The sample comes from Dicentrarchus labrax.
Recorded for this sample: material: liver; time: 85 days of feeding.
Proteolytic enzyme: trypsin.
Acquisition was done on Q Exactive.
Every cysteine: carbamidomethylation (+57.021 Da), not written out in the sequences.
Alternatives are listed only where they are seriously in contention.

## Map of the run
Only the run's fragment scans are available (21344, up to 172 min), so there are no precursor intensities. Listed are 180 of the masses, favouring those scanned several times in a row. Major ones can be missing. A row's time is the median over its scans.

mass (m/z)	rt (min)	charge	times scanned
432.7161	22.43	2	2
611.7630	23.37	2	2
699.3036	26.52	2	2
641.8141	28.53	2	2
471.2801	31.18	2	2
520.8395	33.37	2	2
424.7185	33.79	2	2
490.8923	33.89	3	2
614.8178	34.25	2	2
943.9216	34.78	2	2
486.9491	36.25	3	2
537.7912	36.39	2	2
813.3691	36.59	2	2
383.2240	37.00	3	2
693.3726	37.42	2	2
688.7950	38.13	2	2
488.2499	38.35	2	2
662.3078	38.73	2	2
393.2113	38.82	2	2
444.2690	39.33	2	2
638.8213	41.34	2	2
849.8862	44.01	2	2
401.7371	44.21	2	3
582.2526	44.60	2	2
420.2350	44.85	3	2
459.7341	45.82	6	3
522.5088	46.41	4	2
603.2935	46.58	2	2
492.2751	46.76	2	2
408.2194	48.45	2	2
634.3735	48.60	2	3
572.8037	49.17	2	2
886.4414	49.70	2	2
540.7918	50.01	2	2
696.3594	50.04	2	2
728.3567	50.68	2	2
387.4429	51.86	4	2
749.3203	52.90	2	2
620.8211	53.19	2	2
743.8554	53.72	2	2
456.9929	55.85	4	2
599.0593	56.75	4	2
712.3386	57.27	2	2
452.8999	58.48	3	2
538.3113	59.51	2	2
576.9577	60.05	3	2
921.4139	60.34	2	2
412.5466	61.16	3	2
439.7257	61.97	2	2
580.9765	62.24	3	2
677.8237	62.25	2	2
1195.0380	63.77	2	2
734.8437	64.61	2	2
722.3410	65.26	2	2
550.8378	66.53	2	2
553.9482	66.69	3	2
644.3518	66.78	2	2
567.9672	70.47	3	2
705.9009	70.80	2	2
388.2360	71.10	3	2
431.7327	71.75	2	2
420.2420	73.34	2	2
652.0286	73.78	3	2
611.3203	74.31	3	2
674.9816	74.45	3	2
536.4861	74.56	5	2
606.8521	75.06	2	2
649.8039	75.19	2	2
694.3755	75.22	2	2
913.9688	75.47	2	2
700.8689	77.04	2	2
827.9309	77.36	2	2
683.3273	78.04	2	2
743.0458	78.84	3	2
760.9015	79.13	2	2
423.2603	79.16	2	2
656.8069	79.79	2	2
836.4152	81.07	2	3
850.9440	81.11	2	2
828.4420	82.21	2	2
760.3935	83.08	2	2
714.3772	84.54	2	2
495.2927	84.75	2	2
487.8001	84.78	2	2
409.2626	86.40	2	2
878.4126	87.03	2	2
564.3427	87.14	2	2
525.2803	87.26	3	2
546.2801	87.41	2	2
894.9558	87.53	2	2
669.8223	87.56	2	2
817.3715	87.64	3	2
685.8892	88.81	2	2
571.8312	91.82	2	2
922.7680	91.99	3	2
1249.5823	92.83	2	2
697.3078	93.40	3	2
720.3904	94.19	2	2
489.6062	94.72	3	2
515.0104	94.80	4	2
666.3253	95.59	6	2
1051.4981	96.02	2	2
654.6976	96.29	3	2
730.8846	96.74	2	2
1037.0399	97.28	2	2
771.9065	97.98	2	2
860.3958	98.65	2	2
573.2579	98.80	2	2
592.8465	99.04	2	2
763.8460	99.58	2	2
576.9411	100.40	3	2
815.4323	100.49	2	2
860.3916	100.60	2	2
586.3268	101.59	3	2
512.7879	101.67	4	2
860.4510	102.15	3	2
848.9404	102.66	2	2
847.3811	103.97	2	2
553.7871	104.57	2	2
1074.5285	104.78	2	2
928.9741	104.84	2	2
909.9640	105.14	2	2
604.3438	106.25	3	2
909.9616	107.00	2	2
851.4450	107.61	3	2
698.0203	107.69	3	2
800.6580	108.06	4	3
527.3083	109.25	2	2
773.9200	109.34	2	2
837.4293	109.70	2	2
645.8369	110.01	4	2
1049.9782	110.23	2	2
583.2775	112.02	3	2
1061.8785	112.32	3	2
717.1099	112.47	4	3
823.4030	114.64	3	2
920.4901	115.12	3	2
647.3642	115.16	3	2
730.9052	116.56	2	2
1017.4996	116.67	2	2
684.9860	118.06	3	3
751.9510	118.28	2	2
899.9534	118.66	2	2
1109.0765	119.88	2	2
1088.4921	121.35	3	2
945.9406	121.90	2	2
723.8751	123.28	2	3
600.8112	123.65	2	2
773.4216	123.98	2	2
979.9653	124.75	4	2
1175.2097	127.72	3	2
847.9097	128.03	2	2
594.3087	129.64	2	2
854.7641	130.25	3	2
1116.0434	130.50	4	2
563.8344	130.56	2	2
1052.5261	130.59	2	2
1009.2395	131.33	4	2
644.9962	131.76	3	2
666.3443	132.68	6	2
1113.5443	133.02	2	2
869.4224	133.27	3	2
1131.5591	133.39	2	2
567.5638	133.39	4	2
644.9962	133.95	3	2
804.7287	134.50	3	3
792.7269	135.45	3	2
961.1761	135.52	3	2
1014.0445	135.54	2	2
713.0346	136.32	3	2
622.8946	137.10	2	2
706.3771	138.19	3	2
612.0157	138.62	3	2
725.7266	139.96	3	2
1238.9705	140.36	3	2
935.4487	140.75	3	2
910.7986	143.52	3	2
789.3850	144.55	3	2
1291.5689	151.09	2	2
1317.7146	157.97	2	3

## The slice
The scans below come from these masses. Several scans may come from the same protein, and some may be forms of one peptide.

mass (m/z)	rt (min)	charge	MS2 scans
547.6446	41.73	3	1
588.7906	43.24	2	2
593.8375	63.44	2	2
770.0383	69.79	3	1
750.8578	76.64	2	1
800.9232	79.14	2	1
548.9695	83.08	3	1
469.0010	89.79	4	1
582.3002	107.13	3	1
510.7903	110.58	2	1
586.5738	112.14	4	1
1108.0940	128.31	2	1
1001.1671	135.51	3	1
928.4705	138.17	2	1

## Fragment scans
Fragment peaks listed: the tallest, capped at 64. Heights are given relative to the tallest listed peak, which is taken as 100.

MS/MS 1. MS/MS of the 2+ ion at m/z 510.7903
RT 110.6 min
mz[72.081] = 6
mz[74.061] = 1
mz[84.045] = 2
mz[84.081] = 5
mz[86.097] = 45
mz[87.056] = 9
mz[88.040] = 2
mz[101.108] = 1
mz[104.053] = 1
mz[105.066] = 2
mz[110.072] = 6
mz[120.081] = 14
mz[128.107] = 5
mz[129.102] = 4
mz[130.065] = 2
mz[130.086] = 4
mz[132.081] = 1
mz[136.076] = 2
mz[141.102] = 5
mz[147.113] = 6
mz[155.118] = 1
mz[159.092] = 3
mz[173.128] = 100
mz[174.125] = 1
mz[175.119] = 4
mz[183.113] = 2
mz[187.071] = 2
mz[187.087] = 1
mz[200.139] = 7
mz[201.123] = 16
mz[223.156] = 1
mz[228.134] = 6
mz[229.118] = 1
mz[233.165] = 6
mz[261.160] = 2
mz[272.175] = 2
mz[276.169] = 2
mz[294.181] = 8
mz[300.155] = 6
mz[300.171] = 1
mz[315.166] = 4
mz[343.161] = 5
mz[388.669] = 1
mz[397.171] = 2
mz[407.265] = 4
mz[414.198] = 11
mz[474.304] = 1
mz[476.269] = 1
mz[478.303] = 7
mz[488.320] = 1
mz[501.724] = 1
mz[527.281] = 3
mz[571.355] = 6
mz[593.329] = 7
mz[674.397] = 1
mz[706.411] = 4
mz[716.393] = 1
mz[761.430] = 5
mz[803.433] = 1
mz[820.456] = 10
Fragment matches: {"y1": 147.113, "y2": 294.181, "y3": 407.265, "y4": 478.303, "y5": 593.329, "y6": 706.411, "y7": 820.456, "b2": 201.123, "b3": 315.166, "y1-18": 129.102, "y1-17": 130.086, "y2-18": 276.169, "y7-17": 803.433, "b2-18": 183.113, "a2": 173.128, "int(DA)": 187.071, "int(IN-28)": 200.139, "int(IN)": 228.134, "int(ID)": 229.118, "int(LF-28)": 233.165, "int(LF)": 261.160, "int(IDA)": 300.155, "int(NID)": 343.161, "int(NIDA)": 414.198, "Imm-K-17": 84.081, "Imm-L/I": 86.097, "Imm-N": 87.056, "Imm-D": 88.040, "Imm-K": 101.108, "Imm-F": 120.081}
Sequences that fit:
* SINIDALFK - 99%

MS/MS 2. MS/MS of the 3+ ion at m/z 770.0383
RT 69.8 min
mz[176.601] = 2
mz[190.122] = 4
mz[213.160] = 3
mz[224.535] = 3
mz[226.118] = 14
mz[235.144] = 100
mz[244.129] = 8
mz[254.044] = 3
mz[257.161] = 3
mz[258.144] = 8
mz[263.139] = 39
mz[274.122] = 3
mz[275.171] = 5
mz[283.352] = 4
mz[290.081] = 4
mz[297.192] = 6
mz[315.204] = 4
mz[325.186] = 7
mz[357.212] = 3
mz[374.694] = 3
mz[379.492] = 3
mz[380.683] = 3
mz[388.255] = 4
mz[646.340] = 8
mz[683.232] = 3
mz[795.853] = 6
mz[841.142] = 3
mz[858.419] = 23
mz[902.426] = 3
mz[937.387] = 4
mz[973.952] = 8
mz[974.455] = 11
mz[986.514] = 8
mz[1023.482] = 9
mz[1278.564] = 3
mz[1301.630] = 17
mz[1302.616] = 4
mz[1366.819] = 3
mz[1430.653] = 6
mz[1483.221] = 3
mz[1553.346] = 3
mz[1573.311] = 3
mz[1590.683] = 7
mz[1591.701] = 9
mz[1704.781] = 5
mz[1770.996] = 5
Fragment matches: {"y2": 275.171, "y3": 388.255, "y5": 646.340, "y7": 858.419, "y8": 986.514, "y11": 1301.630, "y12": 1430.653, "y13": 1590.683, "y13^2": 795.853, "y17^2": 973.952, "y18^2": 1023.482, "b2": 263.139, "y2-18": 257.161, "y2-17": 258.144, "a2": 235.144, "int(VL)": 213.160, "int(VGS-18)": 226.118, "int(VGS)": 244.129, "int(LC)": 274.122, "int(CE)": 290.081, "int(GSVL)": 357.212, "y17^2 13C": 974.455}
Sequences that fit:
* YVVGSVLCEGEEKPDEELQK - 99%

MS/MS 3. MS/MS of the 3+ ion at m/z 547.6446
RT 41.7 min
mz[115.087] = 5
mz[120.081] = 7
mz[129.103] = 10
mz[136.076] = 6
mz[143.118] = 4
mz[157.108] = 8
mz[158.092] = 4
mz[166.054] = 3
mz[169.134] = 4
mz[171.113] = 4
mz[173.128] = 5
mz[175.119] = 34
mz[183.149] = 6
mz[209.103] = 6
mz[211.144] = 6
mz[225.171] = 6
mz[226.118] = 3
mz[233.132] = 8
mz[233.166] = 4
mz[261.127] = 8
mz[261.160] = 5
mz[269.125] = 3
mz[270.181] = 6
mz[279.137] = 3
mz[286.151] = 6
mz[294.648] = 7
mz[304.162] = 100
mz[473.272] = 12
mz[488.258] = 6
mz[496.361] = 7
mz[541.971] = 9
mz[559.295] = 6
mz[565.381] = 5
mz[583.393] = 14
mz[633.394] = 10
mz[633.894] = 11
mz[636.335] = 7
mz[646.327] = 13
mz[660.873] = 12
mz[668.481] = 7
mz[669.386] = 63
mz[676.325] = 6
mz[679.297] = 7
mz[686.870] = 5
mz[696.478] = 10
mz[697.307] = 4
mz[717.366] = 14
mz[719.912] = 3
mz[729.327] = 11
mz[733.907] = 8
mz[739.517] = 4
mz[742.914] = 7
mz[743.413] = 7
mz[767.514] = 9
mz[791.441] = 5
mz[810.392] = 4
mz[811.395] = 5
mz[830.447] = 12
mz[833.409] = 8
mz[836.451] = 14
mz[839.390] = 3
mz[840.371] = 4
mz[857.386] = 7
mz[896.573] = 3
Fragment matches: {"y1": 175.119, "y2": 304.162, "y13^2": 742.914, "b4": 496.361, "b5": 583.393, "b6": 696.478, "b7": 767.514, "b12^2": 669.386, "b13^2": 733.907, "y1-18": 157.108, "y1-17": 158.092, "y2-18": 286.151, "y6-17": 729.327, "y7-17": 857.386, "b5-18": 565.381, "b12-17^2": 660.873, "a6": 668.481, "a7": 739.517, "precursor-17^3": 541.971, "y13^2 13C": 743.413}
Sequences that fit:
* RLLISLAQGNRDER - 99%

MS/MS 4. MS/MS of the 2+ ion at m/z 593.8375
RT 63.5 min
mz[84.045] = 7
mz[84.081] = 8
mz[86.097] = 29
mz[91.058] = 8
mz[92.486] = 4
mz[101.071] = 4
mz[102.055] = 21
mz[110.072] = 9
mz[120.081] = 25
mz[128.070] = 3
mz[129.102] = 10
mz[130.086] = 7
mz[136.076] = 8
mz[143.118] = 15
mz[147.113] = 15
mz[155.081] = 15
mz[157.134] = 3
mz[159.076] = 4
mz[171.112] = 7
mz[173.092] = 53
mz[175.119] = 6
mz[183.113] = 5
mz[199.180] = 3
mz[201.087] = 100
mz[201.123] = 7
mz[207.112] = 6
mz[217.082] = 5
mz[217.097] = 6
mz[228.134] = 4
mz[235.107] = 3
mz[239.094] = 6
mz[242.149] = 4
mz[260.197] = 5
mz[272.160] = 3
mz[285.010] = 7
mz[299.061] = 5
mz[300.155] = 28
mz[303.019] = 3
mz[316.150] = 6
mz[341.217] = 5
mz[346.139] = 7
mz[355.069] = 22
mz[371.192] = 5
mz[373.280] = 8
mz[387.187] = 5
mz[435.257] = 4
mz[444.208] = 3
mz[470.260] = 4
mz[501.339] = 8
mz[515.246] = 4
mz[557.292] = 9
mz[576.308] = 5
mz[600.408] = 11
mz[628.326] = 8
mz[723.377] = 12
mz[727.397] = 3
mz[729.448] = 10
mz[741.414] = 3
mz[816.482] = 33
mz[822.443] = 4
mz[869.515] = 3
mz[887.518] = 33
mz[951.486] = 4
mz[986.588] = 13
Fragment matches: {"y1": 147.113, "y2": 260.197, "y3": 373.280, "y4": 501.339, "y5": 600.408, "y6": 729.448, "y7": 816.482, "y8": 887.518, "y9": 986.588, "b2": 201.087, "b3": 300.155, "b4": 371.192, "y1-18": 129.102, "y1-17": 130.086, "y8-18": 869.515, "y8-18^2": 435.257, "a2": 173.092, "a3": 272.160, "int(VA-28)": 143.118, "int(AS)": 159.076, "int(VA)": 171.112, "int(SE)": 217.082, "int(VQ)": 228.134, "int(QL)": 242.149, "int(SEV)": 316.150, "int(VQL)": 341.217, "int(EVAS)": 387.187, "int(SEVQ)": 444.208, "int(EVQL)": 470.260, "Imm-E-18": 84.045, "Imm-K-17": 84.081, "Imm-L/I": 86.097, "Imm-Q": 101.071, "Imm-E": 102.055}
Sequences that fit:
* AEVASEVQLIK - 99%

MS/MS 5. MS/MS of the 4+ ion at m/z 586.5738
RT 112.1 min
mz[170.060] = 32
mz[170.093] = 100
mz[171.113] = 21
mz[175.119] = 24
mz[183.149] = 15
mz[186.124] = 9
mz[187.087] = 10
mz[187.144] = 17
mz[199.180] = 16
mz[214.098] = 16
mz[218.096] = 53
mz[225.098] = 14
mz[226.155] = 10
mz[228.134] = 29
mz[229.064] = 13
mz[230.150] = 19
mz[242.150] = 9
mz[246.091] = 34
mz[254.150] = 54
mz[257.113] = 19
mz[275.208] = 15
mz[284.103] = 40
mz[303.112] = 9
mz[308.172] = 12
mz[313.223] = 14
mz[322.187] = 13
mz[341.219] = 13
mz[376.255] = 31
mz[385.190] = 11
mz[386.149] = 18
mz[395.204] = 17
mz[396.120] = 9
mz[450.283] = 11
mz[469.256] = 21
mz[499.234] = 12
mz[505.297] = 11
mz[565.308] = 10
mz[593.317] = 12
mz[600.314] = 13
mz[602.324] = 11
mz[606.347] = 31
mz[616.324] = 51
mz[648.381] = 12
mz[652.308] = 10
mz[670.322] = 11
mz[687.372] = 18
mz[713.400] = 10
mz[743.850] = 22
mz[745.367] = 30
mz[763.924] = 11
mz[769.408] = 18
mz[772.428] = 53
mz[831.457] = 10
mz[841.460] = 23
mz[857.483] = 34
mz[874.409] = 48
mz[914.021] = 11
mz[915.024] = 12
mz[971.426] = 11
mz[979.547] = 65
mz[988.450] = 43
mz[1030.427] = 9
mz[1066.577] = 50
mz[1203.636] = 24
Fragment matches: {"y2": 275.208, "y3": 376.255, "y4": 505.297, "y5": 606.347, "y6": 769.408, "y8": 979.547, "y9": 1066.577, "y10": 1203.636, "y10^2": 602.324, "y12^2": 687.372, "y14^2": 772.428, "y16^2": 857.483, "y17^2": 914.021, "b2": 246.091, "b3": 303.112, "y10-18^2": 593.317, "b2-17": 229.064, "b4-18": 386.149, "b5-18": 499.234, "b7-17": 670.322, "a2": 218.096, "int(GLG)": 228.134, "int(GLH)": 308.172, "int(LGLG)": 341.219, "int(GLHS)": 395.204}
Sequences that fit:
* NMGTLLGLGLGLHSPLYTETKK - 99%

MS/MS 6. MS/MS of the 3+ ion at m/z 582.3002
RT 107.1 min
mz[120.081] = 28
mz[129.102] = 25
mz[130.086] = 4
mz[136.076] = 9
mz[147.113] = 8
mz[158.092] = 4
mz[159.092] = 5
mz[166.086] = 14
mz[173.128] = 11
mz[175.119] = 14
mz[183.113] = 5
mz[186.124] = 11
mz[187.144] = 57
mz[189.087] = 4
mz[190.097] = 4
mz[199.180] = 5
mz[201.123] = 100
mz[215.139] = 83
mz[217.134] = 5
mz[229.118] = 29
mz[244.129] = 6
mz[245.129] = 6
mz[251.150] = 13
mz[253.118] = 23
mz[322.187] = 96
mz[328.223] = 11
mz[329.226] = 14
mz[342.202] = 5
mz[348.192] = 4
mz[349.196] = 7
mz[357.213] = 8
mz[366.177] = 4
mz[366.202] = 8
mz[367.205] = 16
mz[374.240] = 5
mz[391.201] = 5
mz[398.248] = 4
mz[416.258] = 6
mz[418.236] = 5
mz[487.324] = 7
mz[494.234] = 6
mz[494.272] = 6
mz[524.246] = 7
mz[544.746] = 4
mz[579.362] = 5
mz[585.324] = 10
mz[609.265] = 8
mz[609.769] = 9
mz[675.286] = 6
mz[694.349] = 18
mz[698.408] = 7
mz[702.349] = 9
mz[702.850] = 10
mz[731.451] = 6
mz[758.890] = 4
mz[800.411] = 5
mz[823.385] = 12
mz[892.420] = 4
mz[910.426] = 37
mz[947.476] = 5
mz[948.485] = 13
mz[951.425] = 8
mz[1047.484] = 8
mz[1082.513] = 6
Fragment matches: {"y1": 175.119, "y2": 322.187, "y4": 494.234, "y6": 694.349, "y8": 910.426, "y9": 1047.484, "y9^2": 524.246, "y12^2": 702.349, "y13^2": 758.890, "b2": 229.118, "b3": 342.202, "b5": 585.324, "b6": 698.408, "b7^2": 418.236, "y1-17": 158.092, "y8-18": 892.420, "a2": 201.123, "int(KD)": 244.129, "int(LH)": 251.150, "int(IKD)": 357.213, "int(DLH)": 366.177, "int(KDLH)": 494.272, "Imm-F": 120.081, "y12^2 13C": 702.850}
Sequences that fit:
* DLIKDLHSELSGDFR - 99%

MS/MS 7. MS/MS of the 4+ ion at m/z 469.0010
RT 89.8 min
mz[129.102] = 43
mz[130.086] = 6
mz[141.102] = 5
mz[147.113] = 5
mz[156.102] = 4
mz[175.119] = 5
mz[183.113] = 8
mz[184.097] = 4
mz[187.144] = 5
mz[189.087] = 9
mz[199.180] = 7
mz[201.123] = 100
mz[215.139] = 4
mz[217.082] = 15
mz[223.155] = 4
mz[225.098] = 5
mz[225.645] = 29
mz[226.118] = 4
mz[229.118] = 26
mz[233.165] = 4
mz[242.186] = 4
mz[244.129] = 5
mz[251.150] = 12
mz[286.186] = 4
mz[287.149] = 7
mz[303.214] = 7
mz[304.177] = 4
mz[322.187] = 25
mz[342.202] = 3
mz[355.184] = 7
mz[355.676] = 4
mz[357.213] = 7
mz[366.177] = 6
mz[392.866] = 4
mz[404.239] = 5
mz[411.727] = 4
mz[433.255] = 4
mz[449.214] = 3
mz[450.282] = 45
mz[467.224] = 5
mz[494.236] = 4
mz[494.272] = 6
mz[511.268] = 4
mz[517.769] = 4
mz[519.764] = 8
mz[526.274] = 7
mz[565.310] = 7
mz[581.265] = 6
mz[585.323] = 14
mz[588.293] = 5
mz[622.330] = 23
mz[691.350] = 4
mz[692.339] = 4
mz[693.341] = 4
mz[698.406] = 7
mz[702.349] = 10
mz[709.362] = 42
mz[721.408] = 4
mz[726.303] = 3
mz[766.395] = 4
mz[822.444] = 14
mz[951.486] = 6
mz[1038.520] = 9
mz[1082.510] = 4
Relative to scan 6, the neutral mass is about 128.10 Da heavier. Shared peaks include scan 6's b2, b3, b5 and b6. Shifted by that mass: scan 6's y1 to 303.214 (y2 here), y2 to 450.282 (y3 here), y4 to 622.330 (y5 here), y6 to 822.444 (y7 here), y8 to 1038.520 (y9 here).
Fragment matches: {"y1": 147.113, "y2": 303.214, "y3": 450.282, "y3^2": 225.645, "y4": 565.310, "y5": 622.330, "y6": 709.362, "y6^2": 355.184, "y7": 822.444, "y7^2": 411.727, "y8": 951.486, "y9": 1038.520, "y9^2": 519.764, "y10^2": 588.293, "y12^2": 702.349, "y13^2": 766.395, "y13^3": 511.268, "b2": 229.118, "b3": 342.202, "b5": 585.323, "b6": 698.406, "b9^2": 526.274, "y1-18": 129.102, "y1-17": 130.086, "y2-17": 286.186, "y3-17": 433.255, "y6-18": 691.350, "y6-17": 692.339, "y12-18^2": 693.341, "a2": 201.123, "int(SE-28)": 189.087, "int(SE)": 217.082, "int(LH-28)": 223.155, "int(HS)": 225.098, "int(IK)": 242.186, "int(KD)": 244.129, "int(LH)": 251.150, "int(FR)": 304.177, "int(IKD)": 357.213, "int(DLH)": 366.177, "int(LHSE)": 467.224, "int(KDLH)": 494.272}
Sequences that fit:
* DLIKDLHSELSGDFRK - 99%

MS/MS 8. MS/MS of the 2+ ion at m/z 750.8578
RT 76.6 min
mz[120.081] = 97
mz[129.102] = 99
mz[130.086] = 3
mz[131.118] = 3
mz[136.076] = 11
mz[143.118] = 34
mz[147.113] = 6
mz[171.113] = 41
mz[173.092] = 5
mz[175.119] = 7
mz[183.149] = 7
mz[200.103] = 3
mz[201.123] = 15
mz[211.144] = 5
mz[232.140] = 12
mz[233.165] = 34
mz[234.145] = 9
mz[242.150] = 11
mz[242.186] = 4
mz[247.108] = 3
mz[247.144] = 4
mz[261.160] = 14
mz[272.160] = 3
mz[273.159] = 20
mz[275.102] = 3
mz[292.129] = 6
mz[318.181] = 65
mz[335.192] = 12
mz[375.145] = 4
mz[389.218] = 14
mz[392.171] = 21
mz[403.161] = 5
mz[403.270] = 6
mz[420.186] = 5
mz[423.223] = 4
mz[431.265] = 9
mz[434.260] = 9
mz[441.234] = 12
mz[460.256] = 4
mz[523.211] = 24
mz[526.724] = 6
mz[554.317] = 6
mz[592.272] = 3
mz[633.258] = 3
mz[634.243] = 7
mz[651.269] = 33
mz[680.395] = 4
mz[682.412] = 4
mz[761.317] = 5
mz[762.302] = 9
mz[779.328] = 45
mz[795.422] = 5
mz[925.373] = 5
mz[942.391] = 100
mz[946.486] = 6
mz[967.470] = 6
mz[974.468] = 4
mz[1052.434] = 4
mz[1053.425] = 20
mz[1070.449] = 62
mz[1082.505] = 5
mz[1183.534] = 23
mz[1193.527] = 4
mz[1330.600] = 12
Fragment matches: {"y1": 175.119, "y2": 232.140, "y3": 392.171, "y4": 523.211, "y5": 651.269, "y6": 779.328, "y7": 942.391, "y8": 1070.449, "y9": 1183.534, "y9^2": 592.272, "y10": 1330.600, "b2": 171.113, "b3": 318.181, "b4": 431.265, "y3-17": 375.145, "y5-17": 634.243, "y6-17": 762.302, "y7-17": 925.373, "y8-17": 1053.425, "a2": 143.118, "a4": 403.270, "int(FL-28)": 233.165, "int(LQ)": 242.150, "int(VF)": 247.144, "int(FL)": 261.160, "int(QY)": 292.129, "int(FLQ)": 389.218, "int(QYQ)": 420.186, "Imm-F": 120.081, "Imm-Y": 136.076}
Sequences that fit:
* AVFLQYQQMCGR - 99%

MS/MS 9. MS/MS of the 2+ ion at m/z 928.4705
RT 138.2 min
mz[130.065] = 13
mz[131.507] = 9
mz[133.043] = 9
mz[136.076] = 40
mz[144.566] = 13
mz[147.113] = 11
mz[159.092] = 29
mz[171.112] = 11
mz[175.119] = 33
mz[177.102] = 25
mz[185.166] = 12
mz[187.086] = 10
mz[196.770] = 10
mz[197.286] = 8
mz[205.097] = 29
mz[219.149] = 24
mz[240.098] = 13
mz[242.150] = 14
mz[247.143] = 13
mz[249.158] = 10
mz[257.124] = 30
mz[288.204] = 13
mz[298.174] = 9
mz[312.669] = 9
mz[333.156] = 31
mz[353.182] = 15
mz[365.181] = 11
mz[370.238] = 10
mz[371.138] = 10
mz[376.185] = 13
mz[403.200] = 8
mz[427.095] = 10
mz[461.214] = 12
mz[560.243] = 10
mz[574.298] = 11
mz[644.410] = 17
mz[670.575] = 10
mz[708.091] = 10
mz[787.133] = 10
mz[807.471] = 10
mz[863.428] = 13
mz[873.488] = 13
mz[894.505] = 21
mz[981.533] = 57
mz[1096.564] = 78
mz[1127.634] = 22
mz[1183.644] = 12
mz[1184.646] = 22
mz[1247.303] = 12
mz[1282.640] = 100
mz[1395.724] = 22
Fragment matches: {"y1": 175.119, "y2": 288.204, "y6": 644.410, "y7": 807.471, "y8": 894.505, "y9": 981.533, "y10": 1096.564, "y11": 1282.640, "y12": 1395.724, "b2": 205.097, "b3": 333.156, "b4": 461.214, "b5": 574.298, "b2-18": 187.086, "a2": 177.102, "int(GL)": 171.112, "int(QL)": 242.150, "int(QQ)": 257.124, "Imm-Y": 136.076, "Imm-W": 159.092}
Sequences that fit:
* GFQQLWDSSYSGLVLR - 99%

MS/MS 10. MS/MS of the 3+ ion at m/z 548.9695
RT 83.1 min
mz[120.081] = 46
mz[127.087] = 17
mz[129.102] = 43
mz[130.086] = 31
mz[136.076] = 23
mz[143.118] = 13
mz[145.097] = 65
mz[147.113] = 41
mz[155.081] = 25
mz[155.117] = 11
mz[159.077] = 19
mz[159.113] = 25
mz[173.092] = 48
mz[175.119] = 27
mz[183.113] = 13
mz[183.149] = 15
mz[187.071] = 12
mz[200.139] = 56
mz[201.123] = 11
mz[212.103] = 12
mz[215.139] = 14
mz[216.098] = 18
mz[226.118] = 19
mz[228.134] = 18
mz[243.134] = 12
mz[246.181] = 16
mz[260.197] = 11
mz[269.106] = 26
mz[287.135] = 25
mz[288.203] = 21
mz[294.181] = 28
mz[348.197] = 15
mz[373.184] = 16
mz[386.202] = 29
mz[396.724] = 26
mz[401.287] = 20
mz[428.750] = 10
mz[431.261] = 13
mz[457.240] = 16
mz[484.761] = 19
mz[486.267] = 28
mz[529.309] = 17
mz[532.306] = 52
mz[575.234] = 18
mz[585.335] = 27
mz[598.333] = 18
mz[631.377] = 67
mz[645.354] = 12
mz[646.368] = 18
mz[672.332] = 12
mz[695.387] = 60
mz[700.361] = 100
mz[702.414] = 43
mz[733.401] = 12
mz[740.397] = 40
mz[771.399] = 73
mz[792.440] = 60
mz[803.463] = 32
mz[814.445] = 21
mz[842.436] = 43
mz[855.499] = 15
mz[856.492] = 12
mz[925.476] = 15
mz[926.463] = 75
Fragment matches: {"y1": 147.113, "y2": 246.181, "y3^2": 159.113, "y4": 431.261, "y5": 532.306, "y6": 631.377, "y7": 702.414, "y8": 803.463, "b3": 373.184, "b4": 486.267, "b5": 585.335, "b6": 700.361, "b7": 771.399, "b7^2": 386.202, "b8": 842.436, "y1-18": 129.102, "y1-17": 130.086, "y9-18": 856.492, "y9-18^2": 428.750, "b9-18": 925.476, "b9-17": 926.463, "a8": 814.445, "int(AT-28)": 145.097, "int(AT-18)": 155.081, "int(DA-28)": 159.077, "int(AT)": 173.092, "int(VT-18)": 183.113, "int(DA)": 187.071, "int(VT)": 201.123, "int(TN)": 216.098, "int(TNA)": 287.135}
Sequences that fit:
* TRDLVDAATAVTNAVK - 99%

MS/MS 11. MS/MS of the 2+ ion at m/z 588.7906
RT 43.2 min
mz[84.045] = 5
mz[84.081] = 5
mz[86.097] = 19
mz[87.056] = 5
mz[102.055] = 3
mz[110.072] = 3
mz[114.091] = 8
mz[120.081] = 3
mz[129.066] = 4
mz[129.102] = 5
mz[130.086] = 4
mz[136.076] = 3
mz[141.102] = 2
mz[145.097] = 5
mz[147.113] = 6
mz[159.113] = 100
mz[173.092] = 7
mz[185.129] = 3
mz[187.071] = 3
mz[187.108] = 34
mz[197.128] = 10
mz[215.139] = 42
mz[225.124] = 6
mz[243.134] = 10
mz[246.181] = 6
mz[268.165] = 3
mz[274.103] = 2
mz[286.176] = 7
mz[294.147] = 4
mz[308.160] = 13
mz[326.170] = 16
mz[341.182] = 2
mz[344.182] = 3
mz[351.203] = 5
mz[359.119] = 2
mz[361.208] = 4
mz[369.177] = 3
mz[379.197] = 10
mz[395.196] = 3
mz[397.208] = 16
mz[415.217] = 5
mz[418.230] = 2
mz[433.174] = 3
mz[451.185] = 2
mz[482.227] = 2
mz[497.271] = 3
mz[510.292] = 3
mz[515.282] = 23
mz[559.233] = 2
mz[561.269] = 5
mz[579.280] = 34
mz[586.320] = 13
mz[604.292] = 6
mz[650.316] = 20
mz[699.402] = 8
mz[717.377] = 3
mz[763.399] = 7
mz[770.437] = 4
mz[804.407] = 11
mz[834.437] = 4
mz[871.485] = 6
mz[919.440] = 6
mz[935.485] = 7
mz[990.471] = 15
Fragment matches: {"y1": 147.113, "y2": 246.181, "y3": 361.208, "y5": 604.292, "y6": 717.377, "y7": 804.407, "y8": 919.440, "y9": 990.471, "b2": 187.108, "y1-18": 129.102, "y1-17": 130.086, "y3-17": 344.182, "a2": 159.113, "int(ADS)": 274.103, "int(NED)": 359.119, "Imm-E-18": 84.045, "Imm-K-17": 84.081, "Imm-L/I": 86.097, "Imm-N": 87.056, "Imm-E": 102.055}
Sequences that fit:
* SVADSLNEDVK - 99%

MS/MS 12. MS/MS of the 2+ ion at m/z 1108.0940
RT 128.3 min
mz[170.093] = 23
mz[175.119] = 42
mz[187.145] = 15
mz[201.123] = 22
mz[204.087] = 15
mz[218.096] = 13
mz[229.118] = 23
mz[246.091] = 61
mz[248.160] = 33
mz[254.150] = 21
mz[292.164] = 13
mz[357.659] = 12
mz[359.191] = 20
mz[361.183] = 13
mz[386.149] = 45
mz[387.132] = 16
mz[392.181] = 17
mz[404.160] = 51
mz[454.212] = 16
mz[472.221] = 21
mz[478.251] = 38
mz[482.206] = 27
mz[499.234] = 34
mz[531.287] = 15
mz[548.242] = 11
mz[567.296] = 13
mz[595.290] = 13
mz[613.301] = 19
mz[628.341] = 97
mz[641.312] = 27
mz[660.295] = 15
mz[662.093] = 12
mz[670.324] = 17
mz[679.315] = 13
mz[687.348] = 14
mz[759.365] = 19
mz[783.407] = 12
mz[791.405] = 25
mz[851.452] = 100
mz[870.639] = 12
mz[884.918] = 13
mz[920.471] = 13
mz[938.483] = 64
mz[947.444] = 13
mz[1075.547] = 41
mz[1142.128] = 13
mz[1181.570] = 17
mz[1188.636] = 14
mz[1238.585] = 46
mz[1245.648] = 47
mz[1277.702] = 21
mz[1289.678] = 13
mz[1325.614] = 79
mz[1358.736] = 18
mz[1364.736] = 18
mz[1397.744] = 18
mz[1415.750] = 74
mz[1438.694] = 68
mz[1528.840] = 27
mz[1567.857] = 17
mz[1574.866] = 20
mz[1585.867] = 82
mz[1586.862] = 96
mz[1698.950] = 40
Compared with scan 5, this peptide measures about 128.09 Da lighter. Shared peaks include that scan's b2. Shifted by that mass: scan 5's y3 to 248.160 (y2 here), y5 to 478.251 (y4 here), y6 to 641.312 (y5 here), y8 to 851.452 (y7 here), y9 to 938.483 (y8 here).
Fragment matches: {"y2": 248.160, "y4": 478.251, "y5": 641.312, "y7": 851.452, "y8": 938.483, "y9": 1075.547, "y10": 1188.636, "y11": 1245.648, "y12": 1358.736, "y13": 1415.750, "y14": 1528.840, "y15": 1585.867, "y16": 1698.950, "b2": 246.091, "b4": 404.160, "b7": 687.348, "b13": 1277.702, "b14": 1364.736, "b16": 1574.866, "y3-18": 359.191, "y8-18": 920.471, "y13-18": 1397.744, "y15-18": 1567.857, "b4-18": 386.149, "b4-17": 387.132, "b5-18": 499.234, "b6-17": 613.301, "b7-17": 670.324, "b8-17": 783.407, "a2": 218.096, "y15 13C": 1586.862}
Sequences that fit:
* NMGTLLGLGLGLHSPLYTETK - 99%
Probably co-isolated: DLYANTVLSGGTTMYPGIADR, charge 2, m/z 1108.04; its peaks: y1 175.119, b2 229.118, y3 361.183, b3 392.181, y5 531.287, y6 628.341, y7 791.405, y11 1181.570, y12 1238.585, y13 1325.614, y14 1438.694

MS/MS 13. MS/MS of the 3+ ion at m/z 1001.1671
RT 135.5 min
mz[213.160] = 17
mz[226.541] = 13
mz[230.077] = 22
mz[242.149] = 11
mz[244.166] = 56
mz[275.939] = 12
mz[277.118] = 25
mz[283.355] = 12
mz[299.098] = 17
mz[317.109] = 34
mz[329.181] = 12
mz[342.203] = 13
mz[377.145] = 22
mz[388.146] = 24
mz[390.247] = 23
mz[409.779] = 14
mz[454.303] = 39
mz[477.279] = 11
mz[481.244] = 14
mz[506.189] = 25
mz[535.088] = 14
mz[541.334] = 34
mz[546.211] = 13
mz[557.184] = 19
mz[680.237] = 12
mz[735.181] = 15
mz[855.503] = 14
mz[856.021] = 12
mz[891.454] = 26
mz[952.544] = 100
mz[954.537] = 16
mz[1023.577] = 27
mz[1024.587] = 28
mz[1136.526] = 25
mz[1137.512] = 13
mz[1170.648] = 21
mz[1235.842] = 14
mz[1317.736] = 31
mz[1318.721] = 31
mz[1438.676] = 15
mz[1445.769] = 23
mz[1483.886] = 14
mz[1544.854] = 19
Fragment matches: {"y2": 244.166, "y4": 454.303, "y5": 541.334, "y8": 855.503, "y9": 952.544, "y10": 1023.577, "y11": 1170.648, "y12": 1317.736, "y13": 1445.769, "y14": 1544.854, "b3": 317.109, "b4": 388.146, "b3-18": 299.098, "b6-17": 557.184, "int(LQ)": 242.149, "y10 13C": 1024.587}
Sequences that fit:
* DSNAGELQVSDGHFVQFFAPSNLSPLPK - 90%

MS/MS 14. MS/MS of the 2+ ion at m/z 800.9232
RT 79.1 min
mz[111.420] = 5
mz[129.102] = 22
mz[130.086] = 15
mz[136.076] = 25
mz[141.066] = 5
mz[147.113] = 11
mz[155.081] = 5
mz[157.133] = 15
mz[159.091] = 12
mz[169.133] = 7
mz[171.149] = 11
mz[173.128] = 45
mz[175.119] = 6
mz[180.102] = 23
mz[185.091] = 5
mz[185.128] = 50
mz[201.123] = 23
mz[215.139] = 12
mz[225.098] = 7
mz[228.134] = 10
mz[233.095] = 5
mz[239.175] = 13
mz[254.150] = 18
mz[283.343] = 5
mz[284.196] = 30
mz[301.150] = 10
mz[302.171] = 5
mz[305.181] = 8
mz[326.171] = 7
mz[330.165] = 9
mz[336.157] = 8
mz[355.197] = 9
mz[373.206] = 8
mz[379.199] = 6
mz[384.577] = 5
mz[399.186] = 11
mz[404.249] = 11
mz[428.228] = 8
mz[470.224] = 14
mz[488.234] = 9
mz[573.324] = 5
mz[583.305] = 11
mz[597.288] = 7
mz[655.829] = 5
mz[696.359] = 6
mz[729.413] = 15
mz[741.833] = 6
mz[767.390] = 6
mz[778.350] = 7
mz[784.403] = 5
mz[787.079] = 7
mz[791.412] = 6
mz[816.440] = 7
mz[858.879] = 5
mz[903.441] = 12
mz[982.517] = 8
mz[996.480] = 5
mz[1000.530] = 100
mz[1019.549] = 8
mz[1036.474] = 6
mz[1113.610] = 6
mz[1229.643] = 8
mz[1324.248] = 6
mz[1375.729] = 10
Fragment matches: {"y1": 147.113, "y3": 305.181, "y4": 404.249, "y7": 729.413, "y8": 816.440, "y10": 1000.530, "y11": 1113.610, "b4": 373.206, "b5": 488.234, "y1-18": 129.102, "y1-17": 130.086, "y10-18": 982.517, "b2-18": 141.066, "b3-18": 254.150, "b4-18": 355.197, "b5-18": 470.224, "b6-18": 583.305, "b8-18": 767.390, "int(SLT)": 302.171, "int(DLP)": 326.171, "int(LTD)": 330.165, "int(PSSPEV)": 597.288}
Sequences that fit:
* ASLTDLPSSPEVVASK - 99%

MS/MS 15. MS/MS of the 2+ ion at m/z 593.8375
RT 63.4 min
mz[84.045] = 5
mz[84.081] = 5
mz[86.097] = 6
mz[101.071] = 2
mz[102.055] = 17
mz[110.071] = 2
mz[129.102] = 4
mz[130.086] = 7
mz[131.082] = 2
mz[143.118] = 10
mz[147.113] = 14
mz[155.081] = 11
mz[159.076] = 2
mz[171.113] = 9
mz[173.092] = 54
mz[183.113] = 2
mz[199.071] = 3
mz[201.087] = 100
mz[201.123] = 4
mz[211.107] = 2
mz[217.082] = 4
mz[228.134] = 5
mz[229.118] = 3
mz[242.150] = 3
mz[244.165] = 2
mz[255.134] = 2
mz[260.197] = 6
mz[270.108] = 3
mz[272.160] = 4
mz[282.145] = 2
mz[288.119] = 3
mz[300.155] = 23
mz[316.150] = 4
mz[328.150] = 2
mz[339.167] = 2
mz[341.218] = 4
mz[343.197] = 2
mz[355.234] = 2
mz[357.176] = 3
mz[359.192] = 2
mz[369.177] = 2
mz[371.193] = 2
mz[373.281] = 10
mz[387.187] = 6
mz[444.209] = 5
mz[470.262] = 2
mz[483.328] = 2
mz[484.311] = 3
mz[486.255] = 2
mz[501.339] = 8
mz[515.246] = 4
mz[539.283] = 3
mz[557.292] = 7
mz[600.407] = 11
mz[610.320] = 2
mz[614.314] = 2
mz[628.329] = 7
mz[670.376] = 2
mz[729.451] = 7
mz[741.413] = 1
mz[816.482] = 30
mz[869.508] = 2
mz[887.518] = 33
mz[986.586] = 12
Same precursor as scan 4 and at about the same time. Recurring here: that scan's y2, y3, y4, y5, y6, y7, y8 and y9.
Fragment matches: {"y1": 147.113, "y2": 260.197, "y3": 373.281, "y4": 501.339, "y5": 600.407, "y6": 729.451, "y7": 816.482, "y8": 887.518, "y9": 986.586, "b2": 201.087, "b3": 300.155, "b4": 371.193, "y1-18": 129.102, "y1-17": 130.086, "y4-18": 483.328, "y4-17": 484.311, "y8-18": 869.508, "b3-18": 282.145, "a2": 173.092, "a3": 272.160, "a4": 343.197, "int(AS-28)": 131.082, "int(VA-28)": 143.118, "int(AS)": 159.076, "int(VA)": 171.113, "int(SE-18)": 199.071, "int(EV-28)": 201.123, "int(EV-18)": 211.107, "int(SE)": 217.082, "int(VQ)": 228.134, "int(EV)": 229.118, "int(QL)": 242.150, "int(ASE-18)": 270.108, "int(ASE)": 288.119, "int(SEV)": 316.150, "int(EVQ-18)": 339.167, "int(VQL)": 341.218, "int(QLI)": 355.234, "int(EVQ)": 357.176, "int(EVAS)": 387.187, "int(SEVQ)": 444.209, "int(EVQL)": 470.262, "Imm-E-18": 84.045, "Imm-K-17": 84.081, "Imm-L/I": 86.097, "Imm-Q": 101.071, "Imm-E": 102.055}
Sequences that fit:
* AEVASEVQLIK - 99%

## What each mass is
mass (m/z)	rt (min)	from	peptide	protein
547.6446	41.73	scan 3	RLLISLAQGNRDER	anxa11a
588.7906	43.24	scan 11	SVADSLNEDVK	Bcl-2-like protein 15 (A0A8C4HGK2)
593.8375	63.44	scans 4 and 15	AEVASEVQLIK	Bcl-2-like protein 15 (A0A8C4HGK2)
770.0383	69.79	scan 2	YVVGSVLCEGEEKPDEELQK	tex264a
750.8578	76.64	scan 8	AVFLQYQQMCGR	anxa11a
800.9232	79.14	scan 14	ASLTDLPSSPEVVASK	lsp1a
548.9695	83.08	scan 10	TRDLVDAATAVTNAVK	trans-L-3-hydroxyproline dehydratase (A0A8C4F3H9)
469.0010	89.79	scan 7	DLIKDLHSELSGDFRK	anxa11a
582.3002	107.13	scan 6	DLIKDLHSELSGDFR	anxa11a
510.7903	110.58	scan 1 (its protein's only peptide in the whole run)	SINIDALFK	tegt (rests on one peptide)
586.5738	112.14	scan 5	NMGTLLGLGLGLHSPLYTETKK	g6pc1a.1
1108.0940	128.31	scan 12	NMGTLLGLGLGLHSPLYTETK	g6pc1a.1
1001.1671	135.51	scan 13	DSNAGELQVSDGHFVQFFAPSNLSPLPK	itih2
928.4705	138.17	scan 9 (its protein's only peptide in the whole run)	GFQQLWDSSYSGLVLR	Alpha-ketoglutarate-dependent dioxygenase FTO (A0A8P4KJ07) (rests on one peptide)

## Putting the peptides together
- Scans 3, 6, 7 and 8: 4 peptides of Annexin (anxa11a, A0A8C4GN54). These scans cover residues 314-329, 401-414 and 458-469 of its 570 residues.
- Scans 4, 11 and 15: 2 peptides of Bcl-2-like protein 15 (A0A8C4HGK2). These scans cover residues 25-35 and 91-101 of its 152 residues.
- Scans 5 and 12: 2 peptides of Glucose-6-phosphatase (g6pc1a.1, A0A8P4K324). These scans cover residues 260-281 of its 352 residues.